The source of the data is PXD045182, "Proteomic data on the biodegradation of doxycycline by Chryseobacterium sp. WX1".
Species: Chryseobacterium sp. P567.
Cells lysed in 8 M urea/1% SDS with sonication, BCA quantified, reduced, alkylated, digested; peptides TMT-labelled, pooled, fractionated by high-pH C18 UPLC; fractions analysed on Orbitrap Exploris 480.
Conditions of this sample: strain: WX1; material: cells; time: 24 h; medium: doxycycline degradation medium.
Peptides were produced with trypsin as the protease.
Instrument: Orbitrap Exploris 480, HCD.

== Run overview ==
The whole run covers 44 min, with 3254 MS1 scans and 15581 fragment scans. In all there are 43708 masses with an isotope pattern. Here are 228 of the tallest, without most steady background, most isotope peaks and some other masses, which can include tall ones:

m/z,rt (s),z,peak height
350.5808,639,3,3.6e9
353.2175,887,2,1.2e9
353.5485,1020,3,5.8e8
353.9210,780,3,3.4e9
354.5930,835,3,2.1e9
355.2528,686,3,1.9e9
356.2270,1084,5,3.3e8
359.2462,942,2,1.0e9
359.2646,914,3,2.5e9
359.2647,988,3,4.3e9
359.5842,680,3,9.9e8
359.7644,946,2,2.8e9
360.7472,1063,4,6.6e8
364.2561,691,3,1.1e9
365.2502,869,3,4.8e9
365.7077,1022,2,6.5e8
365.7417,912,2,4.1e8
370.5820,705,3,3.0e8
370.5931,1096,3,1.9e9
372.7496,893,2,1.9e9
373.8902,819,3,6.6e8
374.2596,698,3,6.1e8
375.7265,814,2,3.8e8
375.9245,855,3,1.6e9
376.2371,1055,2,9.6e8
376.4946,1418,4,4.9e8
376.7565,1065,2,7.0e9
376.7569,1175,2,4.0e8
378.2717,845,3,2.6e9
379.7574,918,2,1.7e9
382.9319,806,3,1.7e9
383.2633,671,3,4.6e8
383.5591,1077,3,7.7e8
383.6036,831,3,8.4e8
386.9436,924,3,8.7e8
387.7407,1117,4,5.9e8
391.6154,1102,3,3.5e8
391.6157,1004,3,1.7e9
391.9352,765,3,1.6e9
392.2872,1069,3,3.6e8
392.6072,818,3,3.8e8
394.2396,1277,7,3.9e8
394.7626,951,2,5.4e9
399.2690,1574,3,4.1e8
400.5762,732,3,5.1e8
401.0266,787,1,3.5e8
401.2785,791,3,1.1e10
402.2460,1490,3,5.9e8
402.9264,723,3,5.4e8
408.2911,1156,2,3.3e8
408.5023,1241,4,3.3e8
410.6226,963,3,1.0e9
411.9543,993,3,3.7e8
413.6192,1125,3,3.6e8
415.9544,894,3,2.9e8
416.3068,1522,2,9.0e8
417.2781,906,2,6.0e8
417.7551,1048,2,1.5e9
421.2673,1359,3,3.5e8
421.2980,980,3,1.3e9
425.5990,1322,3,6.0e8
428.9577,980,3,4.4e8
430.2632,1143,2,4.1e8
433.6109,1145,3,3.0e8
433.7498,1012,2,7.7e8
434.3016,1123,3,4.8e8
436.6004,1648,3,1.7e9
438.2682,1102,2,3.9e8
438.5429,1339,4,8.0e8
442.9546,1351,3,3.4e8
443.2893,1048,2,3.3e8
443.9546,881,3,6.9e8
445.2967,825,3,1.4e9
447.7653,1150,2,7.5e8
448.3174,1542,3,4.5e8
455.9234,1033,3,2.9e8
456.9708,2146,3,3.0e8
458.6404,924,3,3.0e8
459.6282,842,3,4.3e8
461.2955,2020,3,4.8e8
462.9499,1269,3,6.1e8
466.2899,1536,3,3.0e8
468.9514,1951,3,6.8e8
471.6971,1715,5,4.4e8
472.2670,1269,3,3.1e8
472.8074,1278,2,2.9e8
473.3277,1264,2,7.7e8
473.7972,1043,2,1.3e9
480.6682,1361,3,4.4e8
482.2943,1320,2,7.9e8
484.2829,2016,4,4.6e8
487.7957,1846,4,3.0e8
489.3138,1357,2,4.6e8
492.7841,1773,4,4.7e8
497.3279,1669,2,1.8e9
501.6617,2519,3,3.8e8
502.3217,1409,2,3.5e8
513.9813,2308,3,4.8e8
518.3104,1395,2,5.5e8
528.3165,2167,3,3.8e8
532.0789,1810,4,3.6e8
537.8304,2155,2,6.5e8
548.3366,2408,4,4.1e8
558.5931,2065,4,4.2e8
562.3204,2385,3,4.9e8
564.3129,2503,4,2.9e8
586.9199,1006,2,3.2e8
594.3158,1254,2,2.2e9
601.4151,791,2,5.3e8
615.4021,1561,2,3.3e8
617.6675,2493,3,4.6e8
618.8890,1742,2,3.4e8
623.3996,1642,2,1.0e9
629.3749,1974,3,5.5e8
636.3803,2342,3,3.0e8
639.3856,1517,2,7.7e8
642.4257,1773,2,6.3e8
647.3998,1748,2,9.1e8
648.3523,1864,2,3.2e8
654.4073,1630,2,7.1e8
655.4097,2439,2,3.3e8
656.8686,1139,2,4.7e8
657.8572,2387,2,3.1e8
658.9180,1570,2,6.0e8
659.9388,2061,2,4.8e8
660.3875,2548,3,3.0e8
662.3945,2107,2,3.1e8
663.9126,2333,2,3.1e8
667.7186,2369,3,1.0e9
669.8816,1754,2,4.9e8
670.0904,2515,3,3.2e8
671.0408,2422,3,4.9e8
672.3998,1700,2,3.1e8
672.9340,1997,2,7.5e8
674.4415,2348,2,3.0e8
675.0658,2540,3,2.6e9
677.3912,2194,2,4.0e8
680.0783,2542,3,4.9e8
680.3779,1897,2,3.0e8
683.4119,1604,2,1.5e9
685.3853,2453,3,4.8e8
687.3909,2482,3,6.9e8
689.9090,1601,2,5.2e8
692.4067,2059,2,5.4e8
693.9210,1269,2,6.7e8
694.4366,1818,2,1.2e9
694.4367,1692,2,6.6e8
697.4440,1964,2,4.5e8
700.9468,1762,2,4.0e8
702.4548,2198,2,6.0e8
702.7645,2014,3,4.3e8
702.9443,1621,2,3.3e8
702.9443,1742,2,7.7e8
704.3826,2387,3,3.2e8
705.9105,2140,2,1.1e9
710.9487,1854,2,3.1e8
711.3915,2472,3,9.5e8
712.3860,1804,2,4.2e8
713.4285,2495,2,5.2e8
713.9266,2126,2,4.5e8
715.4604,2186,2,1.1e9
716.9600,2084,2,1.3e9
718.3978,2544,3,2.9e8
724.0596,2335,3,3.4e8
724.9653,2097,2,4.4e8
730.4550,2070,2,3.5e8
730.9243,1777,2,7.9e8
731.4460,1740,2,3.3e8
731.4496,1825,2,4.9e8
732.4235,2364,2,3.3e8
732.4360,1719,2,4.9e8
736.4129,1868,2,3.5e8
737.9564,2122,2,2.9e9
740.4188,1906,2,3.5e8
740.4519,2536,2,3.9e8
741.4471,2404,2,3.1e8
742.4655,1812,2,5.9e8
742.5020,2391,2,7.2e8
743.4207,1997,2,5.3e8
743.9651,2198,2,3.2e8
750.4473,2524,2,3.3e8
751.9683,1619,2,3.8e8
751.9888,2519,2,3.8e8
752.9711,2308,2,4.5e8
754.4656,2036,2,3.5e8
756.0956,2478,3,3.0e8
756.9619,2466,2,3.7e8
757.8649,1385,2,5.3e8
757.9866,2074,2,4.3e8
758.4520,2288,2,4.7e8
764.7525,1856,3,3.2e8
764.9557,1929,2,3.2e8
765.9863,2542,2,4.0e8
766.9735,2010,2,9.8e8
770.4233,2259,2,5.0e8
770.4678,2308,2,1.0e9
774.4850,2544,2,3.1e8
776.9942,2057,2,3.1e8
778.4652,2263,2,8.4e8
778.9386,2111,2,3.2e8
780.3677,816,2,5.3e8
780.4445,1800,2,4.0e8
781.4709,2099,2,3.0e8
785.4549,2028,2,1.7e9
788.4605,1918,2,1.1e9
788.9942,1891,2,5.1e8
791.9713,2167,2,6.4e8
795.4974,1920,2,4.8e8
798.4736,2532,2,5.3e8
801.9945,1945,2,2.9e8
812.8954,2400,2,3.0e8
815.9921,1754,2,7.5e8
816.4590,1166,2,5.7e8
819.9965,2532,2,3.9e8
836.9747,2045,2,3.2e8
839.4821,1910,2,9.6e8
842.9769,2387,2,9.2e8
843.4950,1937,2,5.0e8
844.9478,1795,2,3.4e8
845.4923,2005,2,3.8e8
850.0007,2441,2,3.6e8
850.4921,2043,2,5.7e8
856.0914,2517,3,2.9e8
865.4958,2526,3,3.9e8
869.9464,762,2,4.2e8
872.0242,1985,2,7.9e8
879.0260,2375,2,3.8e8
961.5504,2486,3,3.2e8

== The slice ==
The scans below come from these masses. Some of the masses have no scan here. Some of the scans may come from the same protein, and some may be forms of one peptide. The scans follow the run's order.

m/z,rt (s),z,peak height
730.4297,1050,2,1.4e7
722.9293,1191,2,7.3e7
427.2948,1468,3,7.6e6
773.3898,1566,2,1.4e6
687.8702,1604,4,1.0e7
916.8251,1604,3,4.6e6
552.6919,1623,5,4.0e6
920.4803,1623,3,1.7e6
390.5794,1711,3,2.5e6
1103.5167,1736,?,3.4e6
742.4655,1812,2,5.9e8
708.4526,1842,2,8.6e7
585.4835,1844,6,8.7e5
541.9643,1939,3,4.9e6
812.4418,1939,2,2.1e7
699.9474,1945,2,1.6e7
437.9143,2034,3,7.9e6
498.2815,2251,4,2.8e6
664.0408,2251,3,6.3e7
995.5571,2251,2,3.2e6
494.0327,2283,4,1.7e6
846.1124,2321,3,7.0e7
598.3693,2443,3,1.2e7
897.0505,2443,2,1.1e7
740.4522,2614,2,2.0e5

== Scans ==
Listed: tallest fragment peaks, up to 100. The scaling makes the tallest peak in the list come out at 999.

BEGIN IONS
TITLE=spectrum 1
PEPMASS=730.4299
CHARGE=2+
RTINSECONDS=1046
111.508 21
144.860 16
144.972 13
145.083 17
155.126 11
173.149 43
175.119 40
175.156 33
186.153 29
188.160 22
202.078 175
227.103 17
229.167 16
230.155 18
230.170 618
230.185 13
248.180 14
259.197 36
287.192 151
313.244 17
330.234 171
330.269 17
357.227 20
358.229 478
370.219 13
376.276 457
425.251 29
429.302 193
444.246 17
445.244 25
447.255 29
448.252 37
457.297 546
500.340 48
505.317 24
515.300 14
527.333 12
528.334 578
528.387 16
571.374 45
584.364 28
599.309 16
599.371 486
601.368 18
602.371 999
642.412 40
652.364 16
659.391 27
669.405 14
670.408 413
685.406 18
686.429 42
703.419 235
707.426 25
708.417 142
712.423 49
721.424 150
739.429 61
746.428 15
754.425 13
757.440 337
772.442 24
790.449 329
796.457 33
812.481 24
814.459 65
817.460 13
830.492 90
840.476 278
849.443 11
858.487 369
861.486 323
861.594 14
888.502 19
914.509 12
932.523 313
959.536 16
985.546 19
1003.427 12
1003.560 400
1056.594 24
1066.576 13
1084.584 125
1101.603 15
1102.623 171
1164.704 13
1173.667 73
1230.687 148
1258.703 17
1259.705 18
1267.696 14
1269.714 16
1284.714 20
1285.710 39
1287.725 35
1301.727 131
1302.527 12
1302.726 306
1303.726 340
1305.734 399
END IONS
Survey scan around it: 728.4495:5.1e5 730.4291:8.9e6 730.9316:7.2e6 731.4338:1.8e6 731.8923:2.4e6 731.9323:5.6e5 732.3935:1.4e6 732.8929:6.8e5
Match: (tmt)-GAVAAASTPEK(tmt)
Probability: 99%
Competing matches: none close
From: Dipeptidyl-peptidase (EU348_18435, A0A411DRR5, Chryseobacterium indologenes)
Peaks accounted for:
ion	m/z
y3	602.37
intact tag	230.17
b4	528.33
b3	457.30
b5	599.37
b2	358.23
y1	376.28
b6	670.41
y8	1003.56
b8	858.49
b7	757.44
y5	790.45
y6	861.49
y7	932.52
b8-H2O	840.48
y4	703.42
a3	429.30
y9	1102.62
a2	330.23
b1	287.19
parent-H2O²⁺	721.42
b10	1084.58
a8	830.49
y10	1173.67
b7-H2O	739.43
a4	500.34
a5	571.37
a6	642.41
a1	259.20
y3-H2O	584.36
a10	1056.59
y2	505.32
y5-H2O	772.44
y8-H2O	985.55
y4-H2O	685.41
int PE	227.10
b10-H2O	1066.58
y7-H2O	914.51

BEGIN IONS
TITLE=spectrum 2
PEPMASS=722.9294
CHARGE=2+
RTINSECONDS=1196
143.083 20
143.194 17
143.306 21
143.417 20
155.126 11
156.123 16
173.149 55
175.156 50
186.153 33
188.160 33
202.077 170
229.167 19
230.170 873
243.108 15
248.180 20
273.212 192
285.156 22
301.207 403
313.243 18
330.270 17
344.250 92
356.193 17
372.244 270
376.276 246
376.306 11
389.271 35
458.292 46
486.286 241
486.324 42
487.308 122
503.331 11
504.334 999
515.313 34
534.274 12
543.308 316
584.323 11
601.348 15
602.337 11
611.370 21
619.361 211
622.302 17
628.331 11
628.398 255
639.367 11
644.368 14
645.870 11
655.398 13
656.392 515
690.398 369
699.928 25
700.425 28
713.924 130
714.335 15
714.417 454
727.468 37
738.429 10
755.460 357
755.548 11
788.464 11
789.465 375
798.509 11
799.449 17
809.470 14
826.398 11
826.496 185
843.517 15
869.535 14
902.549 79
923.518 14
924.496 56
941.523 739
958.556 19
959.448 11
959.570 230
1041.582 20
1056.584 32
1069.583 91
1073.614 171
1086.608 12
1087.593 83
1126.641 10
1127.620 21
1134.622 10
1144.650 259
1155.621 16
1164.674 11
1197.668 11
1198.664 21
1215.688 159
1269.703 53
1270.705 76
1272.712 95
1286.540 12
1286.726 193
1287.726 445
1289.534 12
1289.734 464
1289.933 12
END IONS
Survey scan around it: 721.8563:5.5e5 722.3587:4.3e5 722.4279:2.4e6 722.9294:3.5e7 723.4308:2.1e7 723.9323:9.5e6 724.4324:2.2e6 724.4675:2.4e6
Match: (tmt)-AANGIVADQK(tmt)
Probability: 99%
Competing matches: none close
From: Dipeptidyl-peptidase (EU348_18435, A0A411DRR5, Chryseobacterium indologenes)
Peaks accounted for:
ion	m/z
y2	504.33
intact tag	230.17
b8	941.52
b5	656.39
parent-NH3²⁺	714.42
b1	301.21
y5	789.47
y4	690.40
b6	755.46
b4	543.31
b2	372.24
y9	1144.65
a5	628.40
y1	376.28
b3	486.29
y7	959.57
y3	619.36
a1	273.21
b7	826.50
y8	1073.61
parent-H2O²⁺	713.92
y2-NH3	487.31
a2	344.25
b9	1069.58
y6	902.55
b8-NH3	924.50
a3	458.29
y2-H2O	486.32
a6	727.47
a4	515.31
y8-NH3	1056.58
int NGI	285.16
y9-NH3	1127.62
a9	1041.58
int ANGI	356.19
y3-H2O	601.35
int ANG	243.11
b7-NH3	809.47
b8-H2O	923.52
b5-NH3	639.37
y3-NH3	602.34
b6-NH3	738.43
y9-H2O	1126.64

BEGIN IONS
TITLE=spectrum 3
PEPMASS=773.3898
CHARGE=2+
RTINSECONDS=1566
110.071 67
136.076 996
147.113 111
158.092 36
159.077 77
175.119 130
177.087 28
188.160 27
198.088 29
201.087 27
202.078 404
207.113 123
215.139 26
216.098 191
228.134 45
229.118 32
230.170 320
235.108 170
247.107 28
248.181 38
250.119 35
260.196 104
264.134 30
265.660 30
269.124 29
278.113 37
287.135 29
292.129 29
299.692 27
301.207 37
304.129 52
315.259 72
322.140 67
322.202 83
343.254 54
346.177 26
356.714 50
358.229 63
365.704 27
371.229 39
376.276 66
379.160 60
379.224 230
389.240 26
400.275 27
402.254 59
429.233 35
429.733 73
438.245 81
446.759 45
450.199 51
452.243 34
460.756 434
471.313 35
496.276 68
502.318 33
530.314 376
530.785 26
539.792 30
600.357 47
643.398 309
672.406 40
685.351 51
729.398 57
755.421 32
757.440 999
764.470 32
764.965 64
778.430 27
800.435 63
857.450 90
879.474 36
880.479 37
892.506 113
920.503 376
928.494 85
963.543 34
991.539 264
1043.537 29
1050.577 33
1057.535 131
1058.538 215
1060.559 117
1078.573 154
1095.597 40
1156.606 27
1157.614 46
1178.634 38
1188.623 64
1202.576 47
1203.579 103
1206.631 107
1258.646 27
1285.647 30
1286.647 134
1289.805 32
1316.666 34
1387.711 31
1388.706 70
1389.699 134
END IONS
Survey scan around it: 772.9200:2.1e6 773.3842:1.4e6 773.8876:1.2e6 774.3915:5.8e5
Match: (tmt)-ATQLNYASQYAS
Probability: 99%
Competing matches: none close
From: Dipeptidyl-peptidase (EU348_18435, A0A411DRR5, Chryseobacterium indologenes)
Peaks accounted for:
ion	m/z
b5	757.44
immonium Y	136.08
b6	920.50
b3	530.31
intact tag	230.17
b4	643.40
b7	991.54
int SQ	216.10
int YA	235.11
b8	1078.57
int YA-CO	207.11
b8-H2O	1060.56
a6	892.51
b9	1206.63
y2-H2O	159.08
y3-H2O	322.14
b9-H2O	1188.62
int SQY	379.16
b2	402.25
y4-H2O	450.20
int LN	228.13
a9	1178.63
b1	301.21
int NY	278.11
int NY-CO	250.12
a7	963.54
a3	502.32
a8	1050.58
int QY-CO	264.13
int QY	292.13
int ASQ	287.14
int ASQ-H2O	269.12
int SQ-H2O	198.09
y2	177.09

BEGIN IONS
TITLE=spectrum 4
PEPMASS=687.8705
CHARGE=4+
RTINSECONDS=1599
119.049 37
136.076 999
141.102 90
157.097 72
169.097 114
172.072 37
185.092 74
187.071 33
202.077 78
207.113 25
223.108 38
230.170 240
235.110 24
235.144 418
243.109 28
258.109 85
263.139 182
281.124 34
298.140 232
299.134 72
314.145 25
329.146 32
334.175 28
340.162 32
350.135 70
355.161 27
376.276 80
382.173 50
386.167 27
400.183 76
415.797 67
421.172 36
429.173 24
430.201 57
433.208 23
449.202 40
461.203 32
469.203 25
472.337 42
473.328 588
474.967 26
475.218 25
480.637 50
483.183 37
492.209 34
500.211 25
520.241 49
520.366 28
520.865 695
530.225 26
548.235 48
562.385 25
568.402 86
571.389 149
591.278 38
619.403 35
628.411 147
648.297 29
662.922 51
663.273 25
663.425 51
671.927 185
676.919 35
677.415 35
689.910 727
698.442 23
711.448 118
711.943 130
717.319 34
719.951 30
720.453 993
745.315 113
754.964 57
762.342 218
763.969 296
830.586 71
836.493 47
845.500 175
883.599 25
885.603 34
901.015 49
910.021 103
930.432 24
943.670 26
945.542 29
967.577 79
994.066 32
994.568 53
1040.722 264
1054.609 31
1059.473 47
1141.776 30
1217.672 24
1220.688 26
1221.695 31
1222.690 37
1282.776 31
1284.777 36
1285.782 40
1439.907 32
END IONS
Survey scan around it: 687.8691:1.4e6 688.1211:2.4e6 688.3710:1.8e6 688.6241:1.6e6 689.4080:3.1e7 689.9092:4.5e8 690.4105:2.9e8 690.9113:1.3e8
Match: VYADAAGNPAEYSPSNTPLK(tmt)PK(tmt)
Probability: 99%
Competing matches: none close
From: Dipeptidyl-peptidase (EU348_18435, A0A411DRR5, Chryseobacterium indologenes)
Peaks accounted for:
ion	m/z
immonium Y	136.08
y9²⁺	720.45
y5²⁺	520.87
y2	473.33
a2	235.14
y10²⁺	763.97
y5	1040.72
intact tag	230.17
int PAE	298.14
b8	762.34
y8²⁺	671.93
b2	263.14
y11²⁺	845.50
y6²⁺	571.39
y7²⁺	628.41
y9-NH3²⁺	711.94
y9-H2O²⁺	711.45
int PA	169.10
b8-NH3	745.32
y12²⁺	910.02
int PA-CO	141.10
int PLK(tmt)	568.40
int ADA	258.11
y1	376.28
int PSNT	400.18
int SP	185.09
int PSN	299.13
int SP-CO	157.10
y3	830.59
int YAD	350.14
y3²⁺	415.80
y10-H2O²⁺	754.96
y14²⁺+i	994.57
y8-H2O²⁺+i	663.43
y8-H2O²⁺	662.92
y9³⁺	480.64
b5	520.24
y12-H2O²⁺	901.02
int PAEYS	548.24
y11-H2O²⁺	836.49
b11	1059.47
y4²⁺	472.34
b4	449.20
b6	591.28
int GN	172.07
int YADA	421.17
y7-H2O²⁺	619.40
int PSN-H2O	281.12
int AD	187.07
y9	1439.91
int ADAA	329.15
y14²⁺	994.07
int AGNP	340.16
int PAEY	461.20
y6	1141.78
b7	648.30
y13²⁺	945.54
int AGN	243.11
b3	334.18
int SPSN	386.17
y4	943.67
int AAGN	314.15
int YA-CO	207.11
y6-H2O²⁺	562.39
b10	930.43
int YA	235.11

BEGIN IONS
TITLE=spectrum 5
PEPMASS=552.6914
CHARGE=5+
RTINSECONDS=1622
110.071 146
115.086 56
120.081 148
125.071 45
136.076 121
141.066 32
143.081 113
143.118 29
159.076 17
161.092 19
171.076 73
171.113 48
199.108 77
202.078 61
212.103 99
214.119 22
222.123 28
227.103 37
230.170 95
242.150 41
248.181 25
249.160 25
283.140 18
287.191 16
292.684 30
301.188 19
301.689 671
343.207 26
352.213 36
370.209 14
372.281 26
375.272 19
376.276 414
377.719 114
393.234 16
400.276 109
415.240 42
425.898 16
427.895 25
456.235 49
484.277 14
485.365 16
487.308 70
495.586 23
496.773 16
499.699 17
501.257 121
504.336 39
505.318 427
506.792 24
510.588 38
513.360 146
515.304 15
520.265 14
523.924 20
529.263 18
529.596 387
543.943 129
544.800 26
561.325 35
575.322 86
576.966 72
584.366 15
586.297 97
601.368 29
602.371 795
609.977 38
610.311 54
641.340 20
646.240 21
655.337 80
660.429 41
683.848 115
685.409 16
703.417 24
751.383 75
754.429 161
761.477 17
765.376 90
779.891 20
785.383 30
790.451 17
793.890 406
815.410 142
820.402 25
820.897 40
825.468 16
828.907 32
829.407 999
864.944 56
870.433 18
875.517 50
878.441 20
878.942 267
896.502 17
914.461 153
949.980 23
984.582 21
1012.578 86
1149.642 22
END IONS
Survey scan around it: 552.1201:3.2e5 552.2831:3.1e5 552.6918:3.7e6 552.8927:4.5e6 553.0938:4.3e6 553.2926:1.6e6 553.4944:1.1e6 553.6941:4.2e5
Compared with scan 1, the neutral mass is about 1299.58 Da heavier. Recurring here: that scan's b1, y1, y2, y3, y4 and y5.
Match: (tmt)-GLIFTNHHC(cam)GYGAVAAASTPEK(tmt)
Probability: 99%
Competing matches: none close
From: Dipeptidyl-peptidase (EU348_18435, A0A411DRR5, Chryseobacterium indologenes)
Peaks accounted for:
ion	m/z
b13²⁺	829.41
y3	602.37
y3²⁺	301.69
y2	505.32
y1	376.28
b12²⁺	793.89
b12³⁺	529.60
b14²⁺	878.94
b15²⁺	914.46
immonium F	120.08
b3	513.36
immonium H	110.07
immonium Y	136.08
b10²⁺	683.85
int AA	143.08
b2	400.28
b14³⁺	586.30
intact tag	230.17
b11²⁺	765.38
b8²⁺	575.32
b7	1012.58
b9²⁺	655.34
int TP	199.11
y2-H2O	487.31
int AA-CO	115.09
b15³⁺+i	610.31
b6	875.52
b10³⁺	456.24
int AV	171.11
b4	660.43
int AVA	242.15
b13-NH3²⁺	820.90
b11³⁺	510.59
b15³⁺	609.98
int PE	227.10
y4²⁺	352.21
int AS-H2O	141.07
y3-H2O²⁺	292.68
b12-NH3²⁺	785.38
int AV-CO	143.12
a2	372.28
y4-H2O²⁺	343.21
b13-H2O²⁺	820.40
b7²⁺	506.79
y4	703.42
b16²⁺	949.98
int AAA	214.12
b8	1149.64
a7	984.58
b14-NH3²⁺	870.43
y5	790.45
int AS	159.08
b5	761.48
y4-H2O	685.41
b1	287.19
a3	485.37
y3-H2O	584.37

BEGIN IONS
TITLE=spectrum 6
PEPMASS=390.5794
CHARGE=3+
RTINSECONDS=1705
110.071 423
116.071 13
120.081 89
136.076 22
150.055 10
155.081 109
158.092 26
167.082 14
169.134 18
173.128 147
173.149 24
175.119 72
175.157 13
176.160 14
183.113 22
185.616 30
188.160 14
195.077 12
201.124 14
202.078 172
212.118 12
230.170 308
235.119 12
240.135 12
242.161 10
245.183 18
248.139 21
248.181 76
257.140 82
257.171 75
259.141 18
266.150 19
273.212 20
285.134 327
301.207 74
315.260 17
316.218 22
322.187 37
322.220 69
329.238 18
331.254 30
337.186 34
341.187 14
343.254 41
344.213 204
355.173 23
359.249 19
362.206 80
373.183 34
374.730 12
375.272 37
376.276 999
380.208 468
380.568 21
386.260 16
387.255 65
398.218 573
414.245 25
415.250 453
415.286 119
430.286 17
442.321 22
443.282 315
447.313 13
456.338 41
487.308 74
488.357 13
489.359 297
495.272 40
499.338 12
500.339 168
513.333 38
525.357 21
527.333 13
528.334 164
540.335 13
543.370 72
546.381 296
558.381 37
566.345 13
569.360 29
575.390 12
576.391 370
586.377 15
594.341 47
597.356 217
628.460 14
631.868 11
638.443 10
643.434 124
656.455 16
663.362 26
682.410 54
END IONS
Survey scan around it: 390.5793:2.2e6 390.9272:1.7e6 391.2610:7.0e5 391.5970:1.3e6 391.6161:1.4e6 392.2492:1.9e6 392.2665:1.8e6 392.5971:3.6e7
Match: HFLPVSLK(tmt)
Probability: 98%
Competing matches: none close
From: Dipeptidyl-peptidase (EU348_18435, A0A411DRR5, Chryseobacterium indologenes)
Peaks accounted for:
ion	m/z
y1	376.28
b3	398.22
b3-H2O	380.21
immonium H	110.07
y3	576.39
b2	285.13
intact tag	230.17
y2	489.36
int SL-CO	173.13
immonium F	120.08
a2	257.14
b5	594.34
b4	495.27
y3-H2O	558.38
b6-H2O	663.36
int SL-H2O	183.11
b4²⁺	248.14
y1-NH3	359.25
y2²⁺	245.18
int SL	201.12
b6²⁺	341.19
a5	566.35

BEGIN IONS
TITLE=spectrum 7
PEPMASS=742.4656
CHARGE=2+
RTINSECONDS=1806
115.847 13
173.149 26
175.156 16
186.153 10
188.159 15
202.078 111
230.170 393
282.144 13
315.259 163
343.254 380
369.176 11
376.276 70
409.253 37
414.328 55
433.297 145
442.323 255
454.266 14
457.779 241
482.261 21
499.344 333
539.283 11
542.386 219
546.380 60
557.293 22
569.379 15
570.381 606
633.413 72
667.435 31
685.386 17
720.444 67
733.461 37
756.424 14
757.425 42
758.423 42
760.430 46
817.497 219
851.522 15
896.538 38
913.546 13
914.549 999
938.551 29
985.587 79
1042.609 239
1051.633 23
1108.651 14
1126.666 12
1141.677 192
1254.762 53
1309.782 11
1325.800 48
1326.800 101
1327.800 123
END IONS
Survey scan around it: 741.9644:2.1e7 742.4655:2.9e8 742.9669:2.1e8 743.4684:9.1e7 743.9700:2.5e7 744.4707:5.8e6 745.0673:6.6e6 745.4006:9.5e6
Match: (tmt)-LVGAPPSSLGK(tmt)
Probability: 99%
Competing matches: none close
From: Dipeptidyl-peptidase (EU348_18435, A0A411DRR5, Chryseobacterium indologenes)
Peaks accounted for:
ion	m/z
y7	914.55
b4	570.38
intact tag	230.17
b1	343.25
b3	499.34
b2	442.32
y7²⁺	457.78
y9	1042.61
y6	817.50
a4	542.39
y10	1141.68
a1	315.26
y2	433.30
y8	985.59
y4	633.41
y1	376.28
y5	720.44
y3	546.38
a2	414.33
y7-H2O	896.54
parent-H2O²⁺	733.46
y6²⁺	409.25
b5	667.44
b8	938.55
b9	1051.63
int PPSSL	482.26
b7	851.52
b10	1108.65
int PPS	282.14
int PPSSLG	539.28
int PPSS	369.18

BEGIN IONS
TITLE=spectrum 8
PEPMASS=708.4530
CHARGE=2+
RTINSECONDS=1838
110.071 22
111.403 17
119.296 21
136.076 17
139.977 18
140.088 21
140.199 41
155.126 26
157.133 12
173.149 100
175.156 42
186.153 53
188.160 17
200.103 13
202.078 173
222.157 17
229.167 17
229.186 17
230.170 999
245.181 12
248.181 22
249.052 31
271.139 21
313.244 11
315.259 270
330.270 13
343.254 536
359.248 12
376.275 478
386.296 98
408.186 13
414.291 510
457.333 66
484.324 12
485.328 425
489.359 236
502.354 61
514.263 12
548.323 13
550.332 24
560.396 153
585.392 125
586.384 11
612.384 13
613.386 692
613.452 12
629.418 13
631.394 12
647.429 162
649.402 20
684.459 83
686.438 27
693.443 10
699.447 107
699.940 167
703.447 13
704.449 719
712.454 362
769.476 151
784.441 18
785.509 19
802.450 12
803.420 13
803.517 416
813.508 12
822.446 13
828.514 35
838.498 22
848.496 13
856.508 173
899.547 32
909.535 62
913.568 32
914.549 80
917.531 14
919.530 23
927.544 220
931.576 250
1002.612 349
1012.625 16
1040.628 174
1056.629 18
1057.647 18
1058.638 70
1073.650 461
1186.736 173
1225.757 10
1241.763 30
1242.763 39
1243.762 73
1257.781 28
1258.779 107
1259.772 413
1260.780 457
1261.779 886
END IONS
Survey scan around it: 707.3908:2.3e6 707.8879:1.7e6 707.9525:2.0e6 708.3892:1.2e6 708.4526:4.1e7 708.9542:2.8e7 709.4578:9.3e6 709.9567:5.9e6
Match: (tmt)-LAAQVGSALK(tmt)
Probability: 99%
Competing matches: none close
From: Dipeptidyl-peptidase (EU348_18435, A0A411DRR5, Chryseobacterium indologenes)
Peaks accounted for:
ion	m/z
intact tag	230.17
y5	704.45
b4	613.39
b1	343.25
b2	414.29
y1	376.28
y9	1073.65
b3	485.33
y6	803.52
b5	712.45
y8	1002.61
a1	315.26
y7	931.58
y2	489.36
b8	927.54
b9	1040.63
b7	856.51
parent-NH3²⁺	699.94
y4	647.43
y3	560.40
b6	769.48
a4	585.39
parent-H2O²⁺	699.45
a2	386.30
a5	684.46
y7-NH3	914.55
a3	457.33
b8-H2O	909.54
a7	828.51
a8	899.55
y7-H2O	913.57
y5-H2O	686.44
b7-H2O	838.50
int AAQ	271.14
y6-H2O	785.51
y9-NH3	1056.63
y4-H2O	629.42
int AQ	200.10
y1-NH3	359.25

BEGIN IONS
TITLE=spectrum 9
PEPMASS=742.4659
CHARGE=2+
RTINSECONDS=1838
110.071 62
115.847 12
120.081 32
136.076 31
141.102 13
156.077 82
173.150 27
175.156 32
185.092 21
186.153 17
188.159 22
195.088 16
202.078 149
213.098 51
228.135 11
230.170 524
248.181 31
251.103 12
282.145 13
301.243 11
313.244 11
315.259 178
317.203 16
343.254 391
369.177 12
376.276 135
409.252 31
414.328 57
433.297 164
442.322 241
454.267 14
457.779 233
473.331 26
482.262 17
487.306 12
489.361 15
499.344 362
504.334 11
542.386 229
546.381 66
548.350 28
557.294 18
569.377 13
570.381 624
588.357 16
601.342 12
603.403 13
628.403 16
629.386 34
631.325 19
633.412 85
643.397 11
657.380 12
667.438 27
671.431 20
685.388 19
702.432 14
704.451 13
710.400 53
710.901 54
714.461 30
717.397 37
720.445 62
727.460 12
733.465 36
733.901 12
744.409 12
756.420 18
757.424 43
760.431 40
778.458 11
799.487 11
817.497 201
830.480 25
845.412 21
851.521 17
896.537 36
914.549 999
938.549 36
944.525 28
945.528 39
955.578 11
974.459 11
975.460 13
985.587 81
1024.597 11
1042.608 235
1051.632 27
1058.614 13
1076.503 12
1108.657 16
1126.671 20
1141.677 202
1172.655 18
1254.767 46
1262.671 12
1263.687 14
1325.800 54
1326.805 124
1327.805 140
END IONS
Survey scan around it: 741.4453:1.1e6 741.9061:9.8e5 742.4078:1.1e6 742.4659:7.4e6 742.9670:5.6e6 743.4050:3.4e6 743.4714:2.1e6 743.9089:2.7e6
The same precursor as scan 7. Shared peaks include scan 7's y5, y6, y6²⁺, y7, y7²⁺, y8, y9 and y10.
Match: (tmt)-LVGAPPSSLGK(tmt)
Probability: 99%
Competing matches: none close
From: Dipeptidyl-peptidase (EU348_18435, A0A411DRR5, Chryseobacterium indologenes)
Peaks accounted for:
ion	m/z
y7	914.55
b4	570.38
intact tag	230.17
b1	343.25
b3	499.34
b2	442.32
y9	1042.61
y7²⁺	457.78
a4	542.39
y10	1141.68
y6	817.50
a1	315.26
y2	433.30
y1	376.28
y4	633.41
y8	985.59
y3	546.38
y5	720.45
a2	414.33
b8	938.55
parent-H2O²⁺	733.47
y7-H2O	896.54
y6²⁺	409.25
b5	667.44
b9	1051.63
int PS	185.09
b7	851.52
int PPSSL	482.26
b10	1108.66
y5-H2O	702.43
int PPS	282.15
int PPSS	369.18
y9-H2O	1024.60
y6-H2O	799.49
int VGA	228.14

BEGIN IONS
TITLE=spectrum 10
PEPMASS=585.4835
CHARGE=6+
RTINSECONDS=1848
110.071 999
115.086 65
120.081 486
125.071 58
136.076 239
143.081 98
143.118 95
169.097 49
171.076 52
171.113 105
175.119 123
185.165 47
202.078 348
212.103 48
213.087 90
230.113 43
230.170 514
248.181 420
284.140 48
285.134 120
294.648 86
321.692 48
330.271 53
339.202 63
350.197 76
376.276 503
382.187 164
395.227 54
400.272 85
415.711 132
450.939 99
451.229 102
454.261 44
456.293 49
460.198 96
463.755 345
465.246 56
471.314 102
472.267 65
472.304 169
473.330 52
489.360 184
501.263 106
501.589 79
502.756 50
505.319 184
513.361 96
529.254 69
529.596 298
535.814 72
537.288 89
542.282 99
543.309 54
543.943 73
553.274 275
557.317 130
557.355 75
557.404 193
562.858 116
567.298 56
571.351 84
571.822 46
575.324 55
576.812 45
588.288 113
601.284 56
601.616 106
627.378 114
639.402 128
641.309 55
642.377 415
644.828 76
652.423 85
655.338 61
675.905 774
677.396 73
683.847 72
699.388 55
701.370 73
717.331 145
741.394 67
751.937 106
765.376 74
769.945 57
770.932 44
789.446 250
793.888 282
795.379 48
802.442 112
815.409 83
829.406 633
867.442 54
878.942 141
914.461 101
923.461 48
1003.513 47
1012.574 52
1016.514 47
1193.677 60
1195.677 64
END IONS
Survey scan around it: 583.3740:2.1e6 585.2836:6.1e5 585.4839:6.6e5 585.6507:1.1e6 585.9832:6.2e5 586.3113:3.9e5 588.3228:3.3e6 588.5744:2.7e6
Compared with scan 5, the neutral mass is about 748.44 Da heavier. Recurring here: scan 5's b10²⁺, b11²⁺, b12²⁺, b12³⁺, b13²⁺, b14²⁺, b15²⁺ and y1. Shifted by that mass, divided by the ion's charge: that scan's y3²⁺ to 675.91 (y7²⁺ here).
Match: (tmt)-GLIFTNHHC(cam)GYGAVAAASTPEK(tmt)DYLK(tmt)
Probability: 99%
Competing matches: none close
From: Dipeptidyl-peptidase (EU348_18435, A0A411DRR5, Chryseobacterium indologenes)
Peaks accounted for:
ion	m/z
immonium H	110.07
y7²⁺	675.91
b13²⁺	829.41
intact tag	230.17
y1	376.28
immonium F	120.08
b12³⁺	529.60
b12²⁺	793.89
b13³⁺	553.27
immonium Y	136.08
y2	489.36
b14²⁺	878.94
y5²⁺	562.86
y6²⁺	627.38
int AV	171.11
b15²⁺	914.46
y7³⁺	450.94
int AA	143.08
b3	513.36
int AV-CO	143.12
b2	400.27
y3	652.42
b11²⁺	765.38
b10²⁺	683.85
int AA-CO	115.09
b9²⁺	655.34
y9²⁺	769.95
int PEK(tmt)D	699.39
b8²⁺	575.32
b7	1012.57
int AAS-H2O	212.10
int AAS	230.11

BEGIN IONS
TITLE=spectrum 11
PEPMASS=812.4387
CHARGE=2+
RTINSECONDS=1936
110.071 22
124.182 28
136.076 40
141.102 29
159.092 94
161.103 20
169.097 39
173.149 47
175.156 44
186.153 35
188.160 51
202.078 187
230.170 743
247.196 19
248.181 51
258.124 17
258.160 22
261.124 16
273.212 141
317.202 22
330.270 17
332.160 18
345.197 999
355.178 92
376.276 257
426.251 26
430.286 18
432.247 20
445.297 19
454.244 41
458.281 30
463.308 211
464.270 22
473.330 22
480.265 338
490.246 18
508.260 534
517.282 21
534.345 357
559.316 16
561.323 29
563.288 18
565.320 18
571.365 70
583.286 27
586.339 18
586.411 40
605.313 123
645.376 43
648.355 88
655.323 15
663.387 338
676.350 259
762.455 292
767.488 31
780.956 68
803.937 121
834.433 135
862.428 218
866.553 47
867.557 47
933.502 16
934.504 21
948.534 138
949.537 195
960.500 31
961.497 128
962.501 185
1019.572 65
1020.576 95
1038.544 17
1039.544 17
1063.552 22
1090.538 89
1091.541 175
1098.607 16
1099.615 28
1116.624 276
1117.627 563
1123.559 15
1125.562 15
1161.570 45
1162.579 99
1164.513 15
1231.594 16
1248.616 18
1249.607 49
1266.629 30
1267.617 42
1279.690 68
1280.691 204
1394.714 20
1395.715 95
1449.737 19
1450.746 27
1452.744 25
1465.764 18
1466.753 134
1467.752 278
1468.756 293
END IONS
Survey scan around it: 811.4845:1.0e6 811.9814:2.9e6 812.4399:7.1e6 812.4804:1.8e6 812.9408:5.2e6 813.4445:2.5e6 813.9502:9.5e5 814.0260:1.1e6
Match: (tmt)-DYPAWVEASK(tmt)
Probability: 99%
Competing matches: none close
From: Dipeptidyl-peptidase (EU348_18435, A0A411DRR5, Chryseobacterium indologenes)
Peaks accounted for:
ion	m/z
b1	345.20
intact tag	230.17
b2	508.26
y3	534.35
y4	663.39
a2	480.27
y5	762.46
y8	1116.62
b4	676.35
y1	376.28
b5	862.43
y2	463.31
y6	948.53
a5	834.43
b6	961.50
b3	605.31
parent-NH3²⁺	803.94
immonium W	159.09
int PAW	355.18
b7	1090.54
a4	648.36
y9	1279.69
y7	1019.57
b8	1161.57
y4-H2O	645.38
int PAWV	454.24
immonium Y	136.08
int PA	169.10
int PA-CO	141.10
int PAWVE	583.29
a1	317.20
y2-H2O	445.30
b9	1248.62
int YPA	332.16
b2-H2O	490.25
int AW	258.12
a6	933.50
y8-H2O	1098.61
int YP	261.12

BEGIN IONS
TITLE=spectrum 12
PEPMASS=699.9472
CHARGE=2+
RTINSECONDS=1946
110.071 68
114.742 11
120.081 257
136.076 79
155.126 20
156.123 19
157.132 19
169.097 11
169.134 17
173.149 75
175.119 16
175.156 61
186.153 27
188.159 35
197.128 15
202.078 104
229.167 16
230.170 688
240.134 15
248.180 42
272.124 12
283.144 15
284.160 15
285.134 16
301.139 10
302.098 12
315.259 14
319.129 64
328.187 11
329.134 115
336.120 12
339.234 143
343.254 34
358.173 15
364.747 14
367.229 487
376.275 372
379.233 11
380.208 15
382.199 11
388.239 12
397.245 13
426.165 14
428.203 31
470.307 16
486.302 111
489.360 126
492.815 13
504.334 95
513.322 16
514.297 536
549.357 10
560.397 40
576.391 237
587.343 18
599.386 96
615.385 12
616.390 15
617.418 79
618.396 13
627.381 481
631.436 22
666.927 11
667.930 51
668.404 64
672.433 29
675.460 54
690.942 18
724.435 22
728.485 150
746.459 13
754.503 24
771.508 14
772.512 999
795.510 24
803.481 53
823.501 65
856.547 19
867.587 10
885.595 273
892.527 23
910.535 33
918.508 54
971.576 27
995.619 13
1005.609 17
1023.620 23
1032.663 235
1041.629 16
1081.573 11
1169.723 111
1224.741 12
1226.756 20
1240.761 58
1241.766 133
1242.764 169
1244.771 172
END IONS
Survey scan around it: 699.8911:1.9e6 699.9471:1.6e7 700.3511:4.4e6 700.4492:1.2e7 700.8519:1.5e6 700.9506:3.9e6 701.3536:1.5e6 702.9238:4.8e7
Relative to scan 6, this peptide measures about 229.16 Da heavier. Recurring here: that scan's y1, y2 and y3. Shifted by that mass: that scan's b2 to 514.30, b3 to 627.38, b4 to 724.44, b5 to 823.50.
Match: (tmt)-HFLPVSLK(tmt)
Probability: 99%
Competing matches: none close
From: Dipeptidyl-peptidase (EU348_18435, A0A411DRR5, Chryseobacterium indologenes)
Peaks accounted for:
ion	m/z
y5	772.51
intact tag	230.17
b2	514.30
b1	367.23
b3	627.38
y1	376.28
y6	885.60
immonium F	120.08
y3	576.39
y7	1032.66
a1	339.23
y2	489.36
a2	486.30
a3	599.39
immonium H	110.07
b5	823.50
y4	675.46
b6	910.54
a5	795.51
y5-H2O	754.50
b7	1023.62
b6-H2O	892.53
b4	724.44
parent-H2O²⁺	690.94
int PV-CO	169.13
b7-H2O	1005.61
int PVS	284.16
int PV	197.13
a7	995.62
int LPVS	397.25
y6-H2O	867.59

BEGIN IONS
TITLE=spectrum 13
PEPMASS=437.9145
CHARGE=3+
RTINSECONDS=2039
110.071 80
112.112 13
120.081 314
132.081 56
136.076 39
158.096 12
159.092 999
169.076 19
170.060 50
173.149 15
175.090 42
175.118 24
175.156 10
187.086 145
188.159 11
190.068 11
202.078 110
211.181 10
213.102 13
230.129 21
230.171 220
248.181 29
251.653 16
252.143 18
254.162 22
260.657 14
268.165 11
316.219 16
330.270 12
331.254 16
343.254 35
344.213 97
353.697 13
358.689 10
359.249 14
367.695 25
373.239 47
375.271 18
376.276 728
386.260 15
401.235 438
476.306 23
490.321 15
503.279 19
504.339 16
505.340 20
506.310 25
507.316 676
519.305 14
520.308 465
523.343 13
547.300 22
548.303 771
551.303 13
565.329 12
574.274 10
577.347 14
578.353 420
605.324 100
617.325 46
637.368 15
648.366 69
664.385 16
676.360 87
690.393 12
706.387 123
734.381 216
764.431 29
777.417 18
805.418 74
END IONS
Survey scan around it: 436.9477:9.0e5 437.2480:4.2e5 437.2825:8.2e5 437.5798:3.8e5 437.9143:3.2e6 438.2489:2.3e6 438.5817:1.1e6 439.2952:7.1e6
Match: (tmt)-NGFWAMK(tmt)
Probability: 90%
Competing matches: none close
From: Dipeptidyl-peptidase (EU348_18435, A0A411DRR5, Chryseobacterium indologenes)
Peaks accounted for:
ion	m/z
immonium W	159.09
b3	548.30
y1	376.28
y2	507.32
a3	520.31
b2	401.24
y3	578.35
immonium F	120.08
intact tag	230.17
b4	734.38
a4	706.39
b1	344.21
b5	805.42
a2	373.24
y4	764.43
y2²⁺	254.16
a1	316.22
y1-NH3	359.25

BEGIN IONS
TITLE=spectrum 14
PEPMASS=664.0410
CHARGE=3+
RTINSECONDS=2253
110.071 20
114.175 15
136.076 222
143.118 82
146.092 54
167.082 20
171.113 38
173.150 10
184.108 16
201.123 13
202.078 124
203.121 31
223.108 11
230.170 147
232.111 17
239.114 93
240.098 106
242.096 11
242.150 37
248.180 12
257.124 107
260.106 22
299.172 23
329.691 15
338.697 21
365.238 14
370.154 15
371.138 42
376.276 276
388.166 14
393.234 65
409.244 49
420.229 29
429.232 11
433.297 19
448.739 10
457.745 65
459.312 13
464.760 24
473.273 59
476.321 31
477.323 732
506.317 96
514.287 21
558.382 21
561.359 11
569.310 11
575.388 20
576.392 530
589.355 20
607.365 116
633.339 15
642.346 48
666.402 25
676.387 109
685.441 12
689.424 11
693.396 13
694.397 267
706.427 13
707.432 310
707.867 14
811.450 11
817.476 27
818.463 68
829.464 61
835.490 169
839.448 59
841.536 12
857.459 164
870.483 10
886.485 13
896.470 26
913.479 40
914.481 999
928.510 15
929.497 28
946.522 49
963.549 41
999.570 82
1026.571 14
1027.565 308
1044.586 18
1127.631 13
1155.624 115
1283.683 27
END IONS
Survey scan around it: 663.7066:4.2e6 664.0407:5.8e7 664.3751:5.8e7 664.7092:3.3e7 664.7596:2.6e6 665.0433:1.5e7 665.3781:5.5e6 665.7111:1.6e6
Match: (tmt)-YLTSYGIQQMVTK(tmt)
Probability: 99%
Competing matches: none close
From: Dipeptidyl-peptidase (EU348_18435, A0A411DRR5, Chryseobacterium indologenes)
Peaks accounted for:
ion	m/z
b6	914.48
y2	477.32
y3	576.39
y4	707.43
b7	1027.57
y1	376.28
b4	694.40
immonium Y	136.08
y5	835.49
b5	857.46
intact tag	230.17
b3	607.37
b8	1155.62
b4-H2O	676.39
int QQ	257.12
b2	506.32
a7	999.57
int GI-CO	143.12
y5-NH3	818.46
b1	393.23
a5	829.46
y6-H2O²⁺	473.27
b5-H2O	839.45
y6-NH3	946.52
y5-H2O²⁺	409.24
y6	963.55
int GI	171.11
int IQ	242.15
b9	1283.68
y5-H2O	817.48
b6-H2O	896.47
a4	666.40
int GIQ	299.17
int QM	260.11
y3-H2O	558.38
b3-H2O	589.36
int QM-CO	232.11
a1	365.24
int QQM	388.17
y2-H2O	459.31
a6	886.49
a8	1127.63
int VT	201.12
y4-H2O	689.42

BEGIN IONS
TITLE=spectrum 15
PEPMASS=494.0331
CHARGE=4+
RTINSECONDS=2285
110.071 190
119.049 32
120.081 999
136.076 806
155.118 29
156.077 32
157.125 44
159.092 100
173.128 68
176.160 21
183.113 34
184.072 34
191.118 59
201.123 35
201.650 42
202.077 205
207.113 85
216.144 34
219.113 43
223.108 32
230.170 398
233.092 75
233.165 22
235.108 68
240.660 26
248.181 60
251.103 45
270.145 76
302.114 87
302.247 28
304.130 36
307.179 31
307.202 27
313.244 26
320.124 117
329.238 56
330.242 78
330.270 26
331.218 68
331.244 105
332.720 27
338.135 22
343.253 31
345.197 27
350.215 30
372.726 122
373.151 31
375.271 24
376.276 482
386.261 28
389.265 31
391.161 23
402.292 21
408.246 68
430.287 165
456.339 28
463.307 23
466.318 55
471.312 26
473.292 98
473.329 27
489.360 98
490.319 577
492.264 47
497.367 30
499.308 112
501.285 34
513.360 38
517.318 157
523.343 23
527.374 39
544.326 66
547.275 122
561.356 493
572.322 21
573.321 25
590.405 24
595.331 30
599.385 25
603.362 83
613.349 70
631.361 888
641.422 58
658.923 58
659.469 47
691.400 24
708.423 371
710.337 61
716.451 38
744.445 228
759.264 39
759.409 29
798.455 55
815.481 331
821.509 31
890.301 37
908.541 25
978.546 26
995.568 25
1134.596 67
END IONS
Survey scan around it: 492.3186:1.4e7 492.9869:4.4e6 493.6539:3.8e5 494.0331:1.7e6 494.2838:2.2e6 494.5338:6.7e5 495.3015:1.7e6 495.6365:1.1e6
Match: (tmt)-TVSNLAYSSIFANK(tmt)
Probability: 99%
Competing matches: none close
From: Dipeptidyl-peptidase (EU348_18435, A0A411DRR5, Chryseobacterium indologenes)
Peaks accounted for:
ion	m/z
immonium F	120.08
b4	631.36
immonium Y	136.08
y2	490.32
y3	561.36
y1	376.28
intact tag	230.17
y4	708.42
b6	815.48
b5	744.45
b2	430.29
b3	517.32
int YSS-H2O	320.12
b3-H2O	499.31
y2-NH3	473.29
int AY-CO	207.11
a4	603.36
int YS-H2O	233.09
b4-H2O	613.35
b1	331.22
int AY	235.11
int SI-CO	173.13
b9-H2O	1134.60
y3-NH3	544.33
int FA-CO	191.12
b6-NH3	798.46
int YS	251.10
int FA	219.11
a5	716.45
int SI	201.12
int SI-H2O	183.11
int YS-CO	223.11
y5	821.51
b7	978.55
y7	995.57
y6	908.54
y4-NH3	691.40
int YSS	338.14
a2	402.29

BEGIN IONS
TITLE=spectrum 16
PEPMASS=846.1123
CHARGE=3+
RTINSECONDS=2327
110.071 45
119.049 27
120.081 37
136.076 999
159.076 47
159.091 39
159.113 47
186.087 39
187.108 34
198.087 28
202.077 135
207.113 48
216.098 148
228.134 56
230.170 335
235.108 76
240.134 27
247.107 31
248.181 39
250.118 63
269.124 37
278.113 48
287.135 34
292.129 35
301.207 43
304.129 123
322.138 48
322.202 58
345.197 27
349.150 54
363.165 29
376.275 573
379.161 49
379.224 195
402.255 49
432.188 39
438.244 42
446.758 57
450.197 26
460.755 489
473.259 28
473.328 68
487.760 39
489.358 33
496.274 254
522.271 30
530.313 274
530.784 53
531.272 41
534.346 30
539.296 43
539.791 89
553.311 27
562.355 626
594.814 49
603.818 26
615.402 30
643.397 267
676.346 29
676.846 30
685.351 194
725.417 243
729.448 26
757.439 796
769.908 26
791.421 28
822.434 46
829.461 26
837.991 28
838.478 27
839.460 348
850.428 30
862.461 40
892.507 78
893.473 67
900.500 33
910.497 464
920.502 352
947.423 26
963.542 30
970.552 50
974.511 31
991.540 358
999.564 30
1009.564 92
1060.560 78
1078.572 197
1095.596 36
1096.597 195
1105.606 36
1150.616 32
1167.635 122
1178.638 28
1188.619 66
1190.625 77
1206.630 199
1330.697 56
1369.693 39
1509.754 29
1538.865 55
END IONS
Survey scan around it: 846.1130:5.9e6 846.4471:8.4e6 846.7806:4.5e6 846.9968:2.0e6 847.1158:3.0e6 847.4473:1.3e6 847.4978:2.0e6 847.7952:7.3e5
Compared with scan 3, the neutral mass is about 990.55 Da heavier. Recurring here: scan 3's b2, b3, b4, b5, b6, b7, b8 and b9. Shifted by that mass: that scan's y2 to 1167.64 (y8 here).
Match: (tmt)-ATQLNYASQYASVANYWK(tmt)
Probability: 99%
Competing matches: none close
From: Dipeptidyl-peptidase (EU348_18435, A0A411DRR5, Chryseobacterium indologenes)
Peaks accounted for:
ion	m/z
immonium Y	136.08
b5	757.44
y2	562.36
y1	376.28
y5	910.50
b7	991.54
b6	920.50
y4	839.46
intact tag	230.17
b3	530.31
b4	643.40
y3	725.42
b9	1206.63
b8	1078.57
y7	1096.60
int SQ	216.10
int YAS-H2O	304.13
y8	1167.64
y6	1009.56
y7-H2O²⁺	539.79
a6	892.51
b8-H2O	1060.56
int YA	235.11
y5-NH3	893.47
b9-H2O	1188.62
int NY-CO	250.12
int LN	228.13
y9	1330.70
int NYA	349.15
int SQY	379.16
b2	402.26
int NY	278.11
int YA-CO	207.11
int YAS	322.14
int SV-CO	159.11
int AS	159.08
y4-NH3	822.43
b1	301.21
immonium W	159.09
b10	1369.69
int AN	186.09
int ASQ-H2O	269.12
int QY	292.13
int SV	187.11
int ASQ	287.14
y8-NH3	1150.62
b7-NH3	974.51
a7	963.54
a4	615.40
int QYA	363.17
b12-H2O	1509.75
int SQ-H2O	198.09
a9	1178.64
a5	729.45
int YASQ	450.20

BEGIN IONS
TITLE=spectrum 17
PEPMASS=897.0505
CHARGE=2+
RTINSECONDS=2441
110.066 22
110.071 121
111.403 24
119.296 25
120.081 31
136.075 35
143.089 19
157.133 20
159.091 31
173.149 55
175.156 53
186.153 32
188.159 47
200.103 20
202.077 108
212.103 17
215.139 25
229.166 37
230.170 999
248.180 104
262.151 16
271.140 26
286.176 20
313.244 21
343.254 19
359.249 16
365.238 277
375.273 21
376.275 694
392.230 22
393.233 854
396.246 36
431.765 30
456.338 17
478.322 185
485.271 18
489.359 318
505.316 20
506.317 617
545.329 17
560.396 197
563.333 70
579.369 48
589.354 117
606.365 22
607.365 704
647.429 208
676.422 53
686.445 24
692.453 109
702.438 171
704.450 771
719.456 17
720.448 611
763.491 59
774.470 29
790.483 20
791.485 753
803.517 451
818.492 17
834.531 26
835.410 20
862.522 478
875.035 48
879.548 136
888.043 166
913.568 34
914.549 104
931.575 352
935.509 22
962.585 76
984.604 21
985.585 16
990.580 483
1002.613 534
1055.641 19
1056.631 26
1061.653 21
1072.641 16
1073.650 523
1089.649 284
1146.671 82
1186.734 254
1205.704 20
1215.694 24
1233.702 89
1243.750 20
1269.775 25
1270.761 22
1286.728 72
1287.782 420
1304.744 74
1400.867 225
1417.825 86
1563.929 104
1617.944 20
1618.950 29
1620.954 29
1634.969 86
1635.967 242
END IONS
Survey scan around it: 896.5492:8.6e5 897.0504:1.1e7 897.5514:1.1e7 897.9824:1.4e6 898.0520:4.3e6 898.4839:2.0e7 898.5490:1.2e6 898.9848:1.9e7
Against scan 8, this peptide measures about 377.20 Da heavier. Shared peaks include scan 8's y2, y3, y4, y5, y6, y7, y8 and y9. Shifted by that mass: that scan's b1 to 720.45 (b4 here), b2 to 791.49 (b5 here), b3 to 862.52 (b6 here), b4 to 990.58 (b7 here), b5 to 1089.65 (b8 here).
Match: (tmt)-YITLAAQVGSALK(tmt)
Probability: 99%
Competing matches: none close
From: Dipeptidyl-peptidase (EU348_18435, A0A411DRR5, Chryseobacterium indologenes)
Peaks accounted for:
ion	m/z
intact tag	230.17
b1	393.23
y5	704.45
b5	791.49
b3	607.37
y1	376.28
b2	506.32
b4	720.45
y8	1002.61
y9	1073.65
b7	990.58
b6	862.52
y6	803.52
y11	1287.78
y7	931.58
y2	489.36
b8	1089.65
a1	365.24
y10	1186.73
y12	1400.87
y4	647.43
y3	560.40
a2	478.32
b4-H2O	702.44
parent-H2O²⁺	888.04
b3-H2O	589.35
a4	692.45
y7-NH3	914.55
b10	1233.70
b12	1417.83
b9	1146.67
a7	962.59
b11	1304.74
b11-H2O	1286.73
a5	763.49
a3	579.37
immonium Y	136.08
y7-H2O	913.57
a6	834.53
y9-NH3	1056.63
int AAQ	271.14
y11-H2O	1269.78
int IT	215.14
y5-H2O	686.45
b10-H2O	1215.69
y11-NH3	1270.76
a8	1061.65
y8-H2O	984.60
a10	1205.70
int AQ	200.10
int TLA	286.18
y9-H2O	1055.64
y1-NH3	359.25
y8-NH3	985.59

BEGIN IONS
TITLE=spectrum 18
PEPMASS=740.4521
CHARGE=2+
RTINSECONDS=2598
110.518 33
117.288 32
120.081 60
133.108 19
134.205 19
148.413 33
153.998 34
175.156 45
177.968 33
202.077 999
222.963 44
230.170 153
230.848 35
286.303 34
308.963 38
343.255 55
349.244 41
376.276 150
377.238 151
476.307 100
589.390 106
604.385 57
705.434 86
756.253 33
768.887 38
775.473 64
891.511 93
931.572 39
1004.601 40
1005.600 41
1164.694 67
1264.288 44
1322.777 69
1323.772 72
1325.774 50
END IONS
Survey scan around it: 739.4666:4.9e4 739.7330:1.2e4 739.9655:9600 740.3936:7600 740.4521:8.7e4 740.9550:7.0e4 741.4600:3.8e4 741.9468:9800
Match: (tmt)-FVLWTIDK(tmt)
Probability: 99%
Competing matches: none close
From: Dipeptidyl-peptidase (EU348_18435, A0A411DRR5, Chryseobacterium indologenes)
Peaks accounted for:
ion	m/z
intact tag	230.17
b1	377.24
y1	376.28
b3	589.39
b2	476.31
y5	891.51
y4	705.43
b4	775.47
immonium F	120.08
y3	604.39
a1	349.24
y6+i	1005.60
y6	1004.60

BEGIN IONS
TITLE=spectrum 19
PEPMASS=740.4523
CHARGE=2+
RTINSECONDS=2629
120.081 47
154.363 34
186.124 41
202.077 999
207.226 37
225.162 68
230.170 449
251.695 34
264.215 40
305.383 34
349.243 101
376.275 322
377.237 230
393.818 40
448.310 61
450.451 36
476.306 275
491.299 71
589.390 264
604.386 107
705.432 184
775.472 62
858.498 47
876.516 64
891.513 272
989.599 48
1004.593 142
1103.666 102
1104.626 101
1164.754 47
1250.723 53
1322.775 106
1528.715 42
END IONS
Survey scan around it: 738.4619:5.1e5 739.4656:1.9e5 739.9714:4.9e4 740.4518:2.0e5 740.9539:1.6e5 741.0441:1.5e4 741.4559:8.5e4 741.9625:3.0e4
The same precursor as scan 18. Recurring here: that scan's b2, b3, b4, y1, y3, y4, y5 and y6.
Match: (tmt)-FVLWTIDK(tmt)
Probability: 99%
Competing matches: none close
From: Dipeptidyl-peptidase (EU348_18435, A0A411DRR5, Chryseobacterium indologenes)
Peaks accounted for:
ion	m/z
intact tag	230.17
y1	376.28
b2	476.31
y5	891.51
b3	589.39
b1	377.24
y4	705.43
y6	1004.59
y3	604.39
y7	1103.67
b7	1104.63
a1	349.24
y2	491.30
b5	876.52
b4	775.47
a2	448.31
b6	989.60
b5-H2O	858.50
immonium F	120.08

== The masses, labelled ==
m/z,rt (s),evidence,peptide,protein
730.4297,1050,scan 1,(tmt)-GAVAAASTPEK(tmt),Dipeptidyl-peptidase (A0A411DRR5)
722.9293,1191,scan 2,(tmt)-AANGIVADQK(tmt),Dipeptidyl-peptidase (A0A411DRR5)
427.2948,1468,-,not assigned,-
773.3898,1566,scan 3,(tmt)-ATQLNYASQYAS,Dipeptidyl-peptidase (A0A411DRR5)
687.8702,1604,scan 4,VYADAAGNPAEYSPSNTPLK(tmt)PK(tmt),Dipeptidyl-peptidase (A0A411DRR5)
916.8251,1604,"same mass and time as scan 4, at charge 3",VYADAAGNPAEYSPSNTPLK(tmt)PK(tmt),Dipeptidyl-peptidase (A0A411DRR5)
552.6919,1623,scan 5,(tmt)-GLIFTNHHC(cam)GYGAVAAASTPEK(tmt),Dipeptidyl-peptidase (A0A411DRR5)
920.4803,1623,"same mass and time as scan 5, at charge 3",(tmt)-GLIFTNHHC(cam)GYGAVAAASTPEK(tmt),Dipeptidyl-peptidase (A0A411DRR5)
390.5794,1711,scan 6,HFLPVSLK(tmt),Dipeptidyl-peptidase (A0A411DRR5)
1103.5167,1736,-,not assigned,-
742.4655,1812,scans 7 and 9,(tmt)-LVGAPPSSLGK(tmt),Dipeptidyl-peptidase (A0A411DRR5)
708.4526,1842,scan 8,(tmt)-LAAQVGSALK(tmt),Dipeptidyl-peptidase (A0A411DRR5)
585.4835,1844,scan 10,(tmt)-GLIFTNHHC(cam)GYGAVAAASTPEK(tmt)DYLK(tmt),Dipeptidyl-peptidase (A0A411DRR5)
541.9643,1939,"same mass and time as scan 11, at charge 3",(tmt)-DYPAWVEASK(tmt),Dipeptidyl-peptidase (A0A411DRR5)
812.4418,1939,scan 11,(tmt)-DYPAWVEASK(tmt),Dipeptidyl-peptidase (A0A411DRR5)
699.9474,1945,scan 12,(tmt)-HFLPVSLK(tmt),Dipeptidyl-peptidase (A0A411DRR5)
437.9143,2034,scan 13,(tmt)-NGFWAMK(tmt),Dipeptidyl-peptidase (A0A411DRR5)
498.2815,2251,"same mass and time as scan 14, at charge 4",(tmt)-YLTSYGIQQMVTK(tmt),Dipeptidyl-peptidase (A0A411DRR5)
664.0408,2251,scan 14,(tmt)-YLTSYGIQQMVTK(tmt),Dipeptidyl-peptidase (A0A411DRR5)
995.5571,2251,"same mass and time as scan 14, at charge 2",(tmt)-YLTSYGIQQMVTK(tmt),Dipeptidyl-peptidase (A0A411DRR5)
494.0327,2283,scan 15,(tmt)-TVSNLAYSSIFANK(tmt),Dipeptidyl-peptidase (A0A411DRR5)
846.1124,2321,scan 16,(tmt)-ATQLNYASQYASVANYWK(tmt),Dipeptidyl-peptidase (A0A411DRR5)
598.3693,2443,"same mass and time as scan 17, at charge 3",(tmt)-YITLAAQVGSALK(tmt),Dipeptidyl-peptidase (A0A411DRR5)
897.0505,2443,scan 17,(tmt)-YITLAAQVGSALK(tmt),Dipeptidyl-peptidase (A0A411DRR5)
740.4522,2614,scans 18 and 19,(tmt)-FVLWTIDK(tmt),Dipeptidyl-peptidase (A0A411DRR5)

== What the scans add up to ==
- Scans 1, 2, 3, 4, 5, 6, 7, 8, 9, 10, 11, 12, 13, 14, 15, 16, 17, 18 and 19: 16 peptides of Dipeptidyl-peptidase (EU348_18435, A0A411DRR5, Chryseobacterium indologenes). These scans cover residues 77-109, 194-204, 226-255, 275-297, 312-329, 399-411, 476-489, 512-521 and 688-695 of its 734 residues.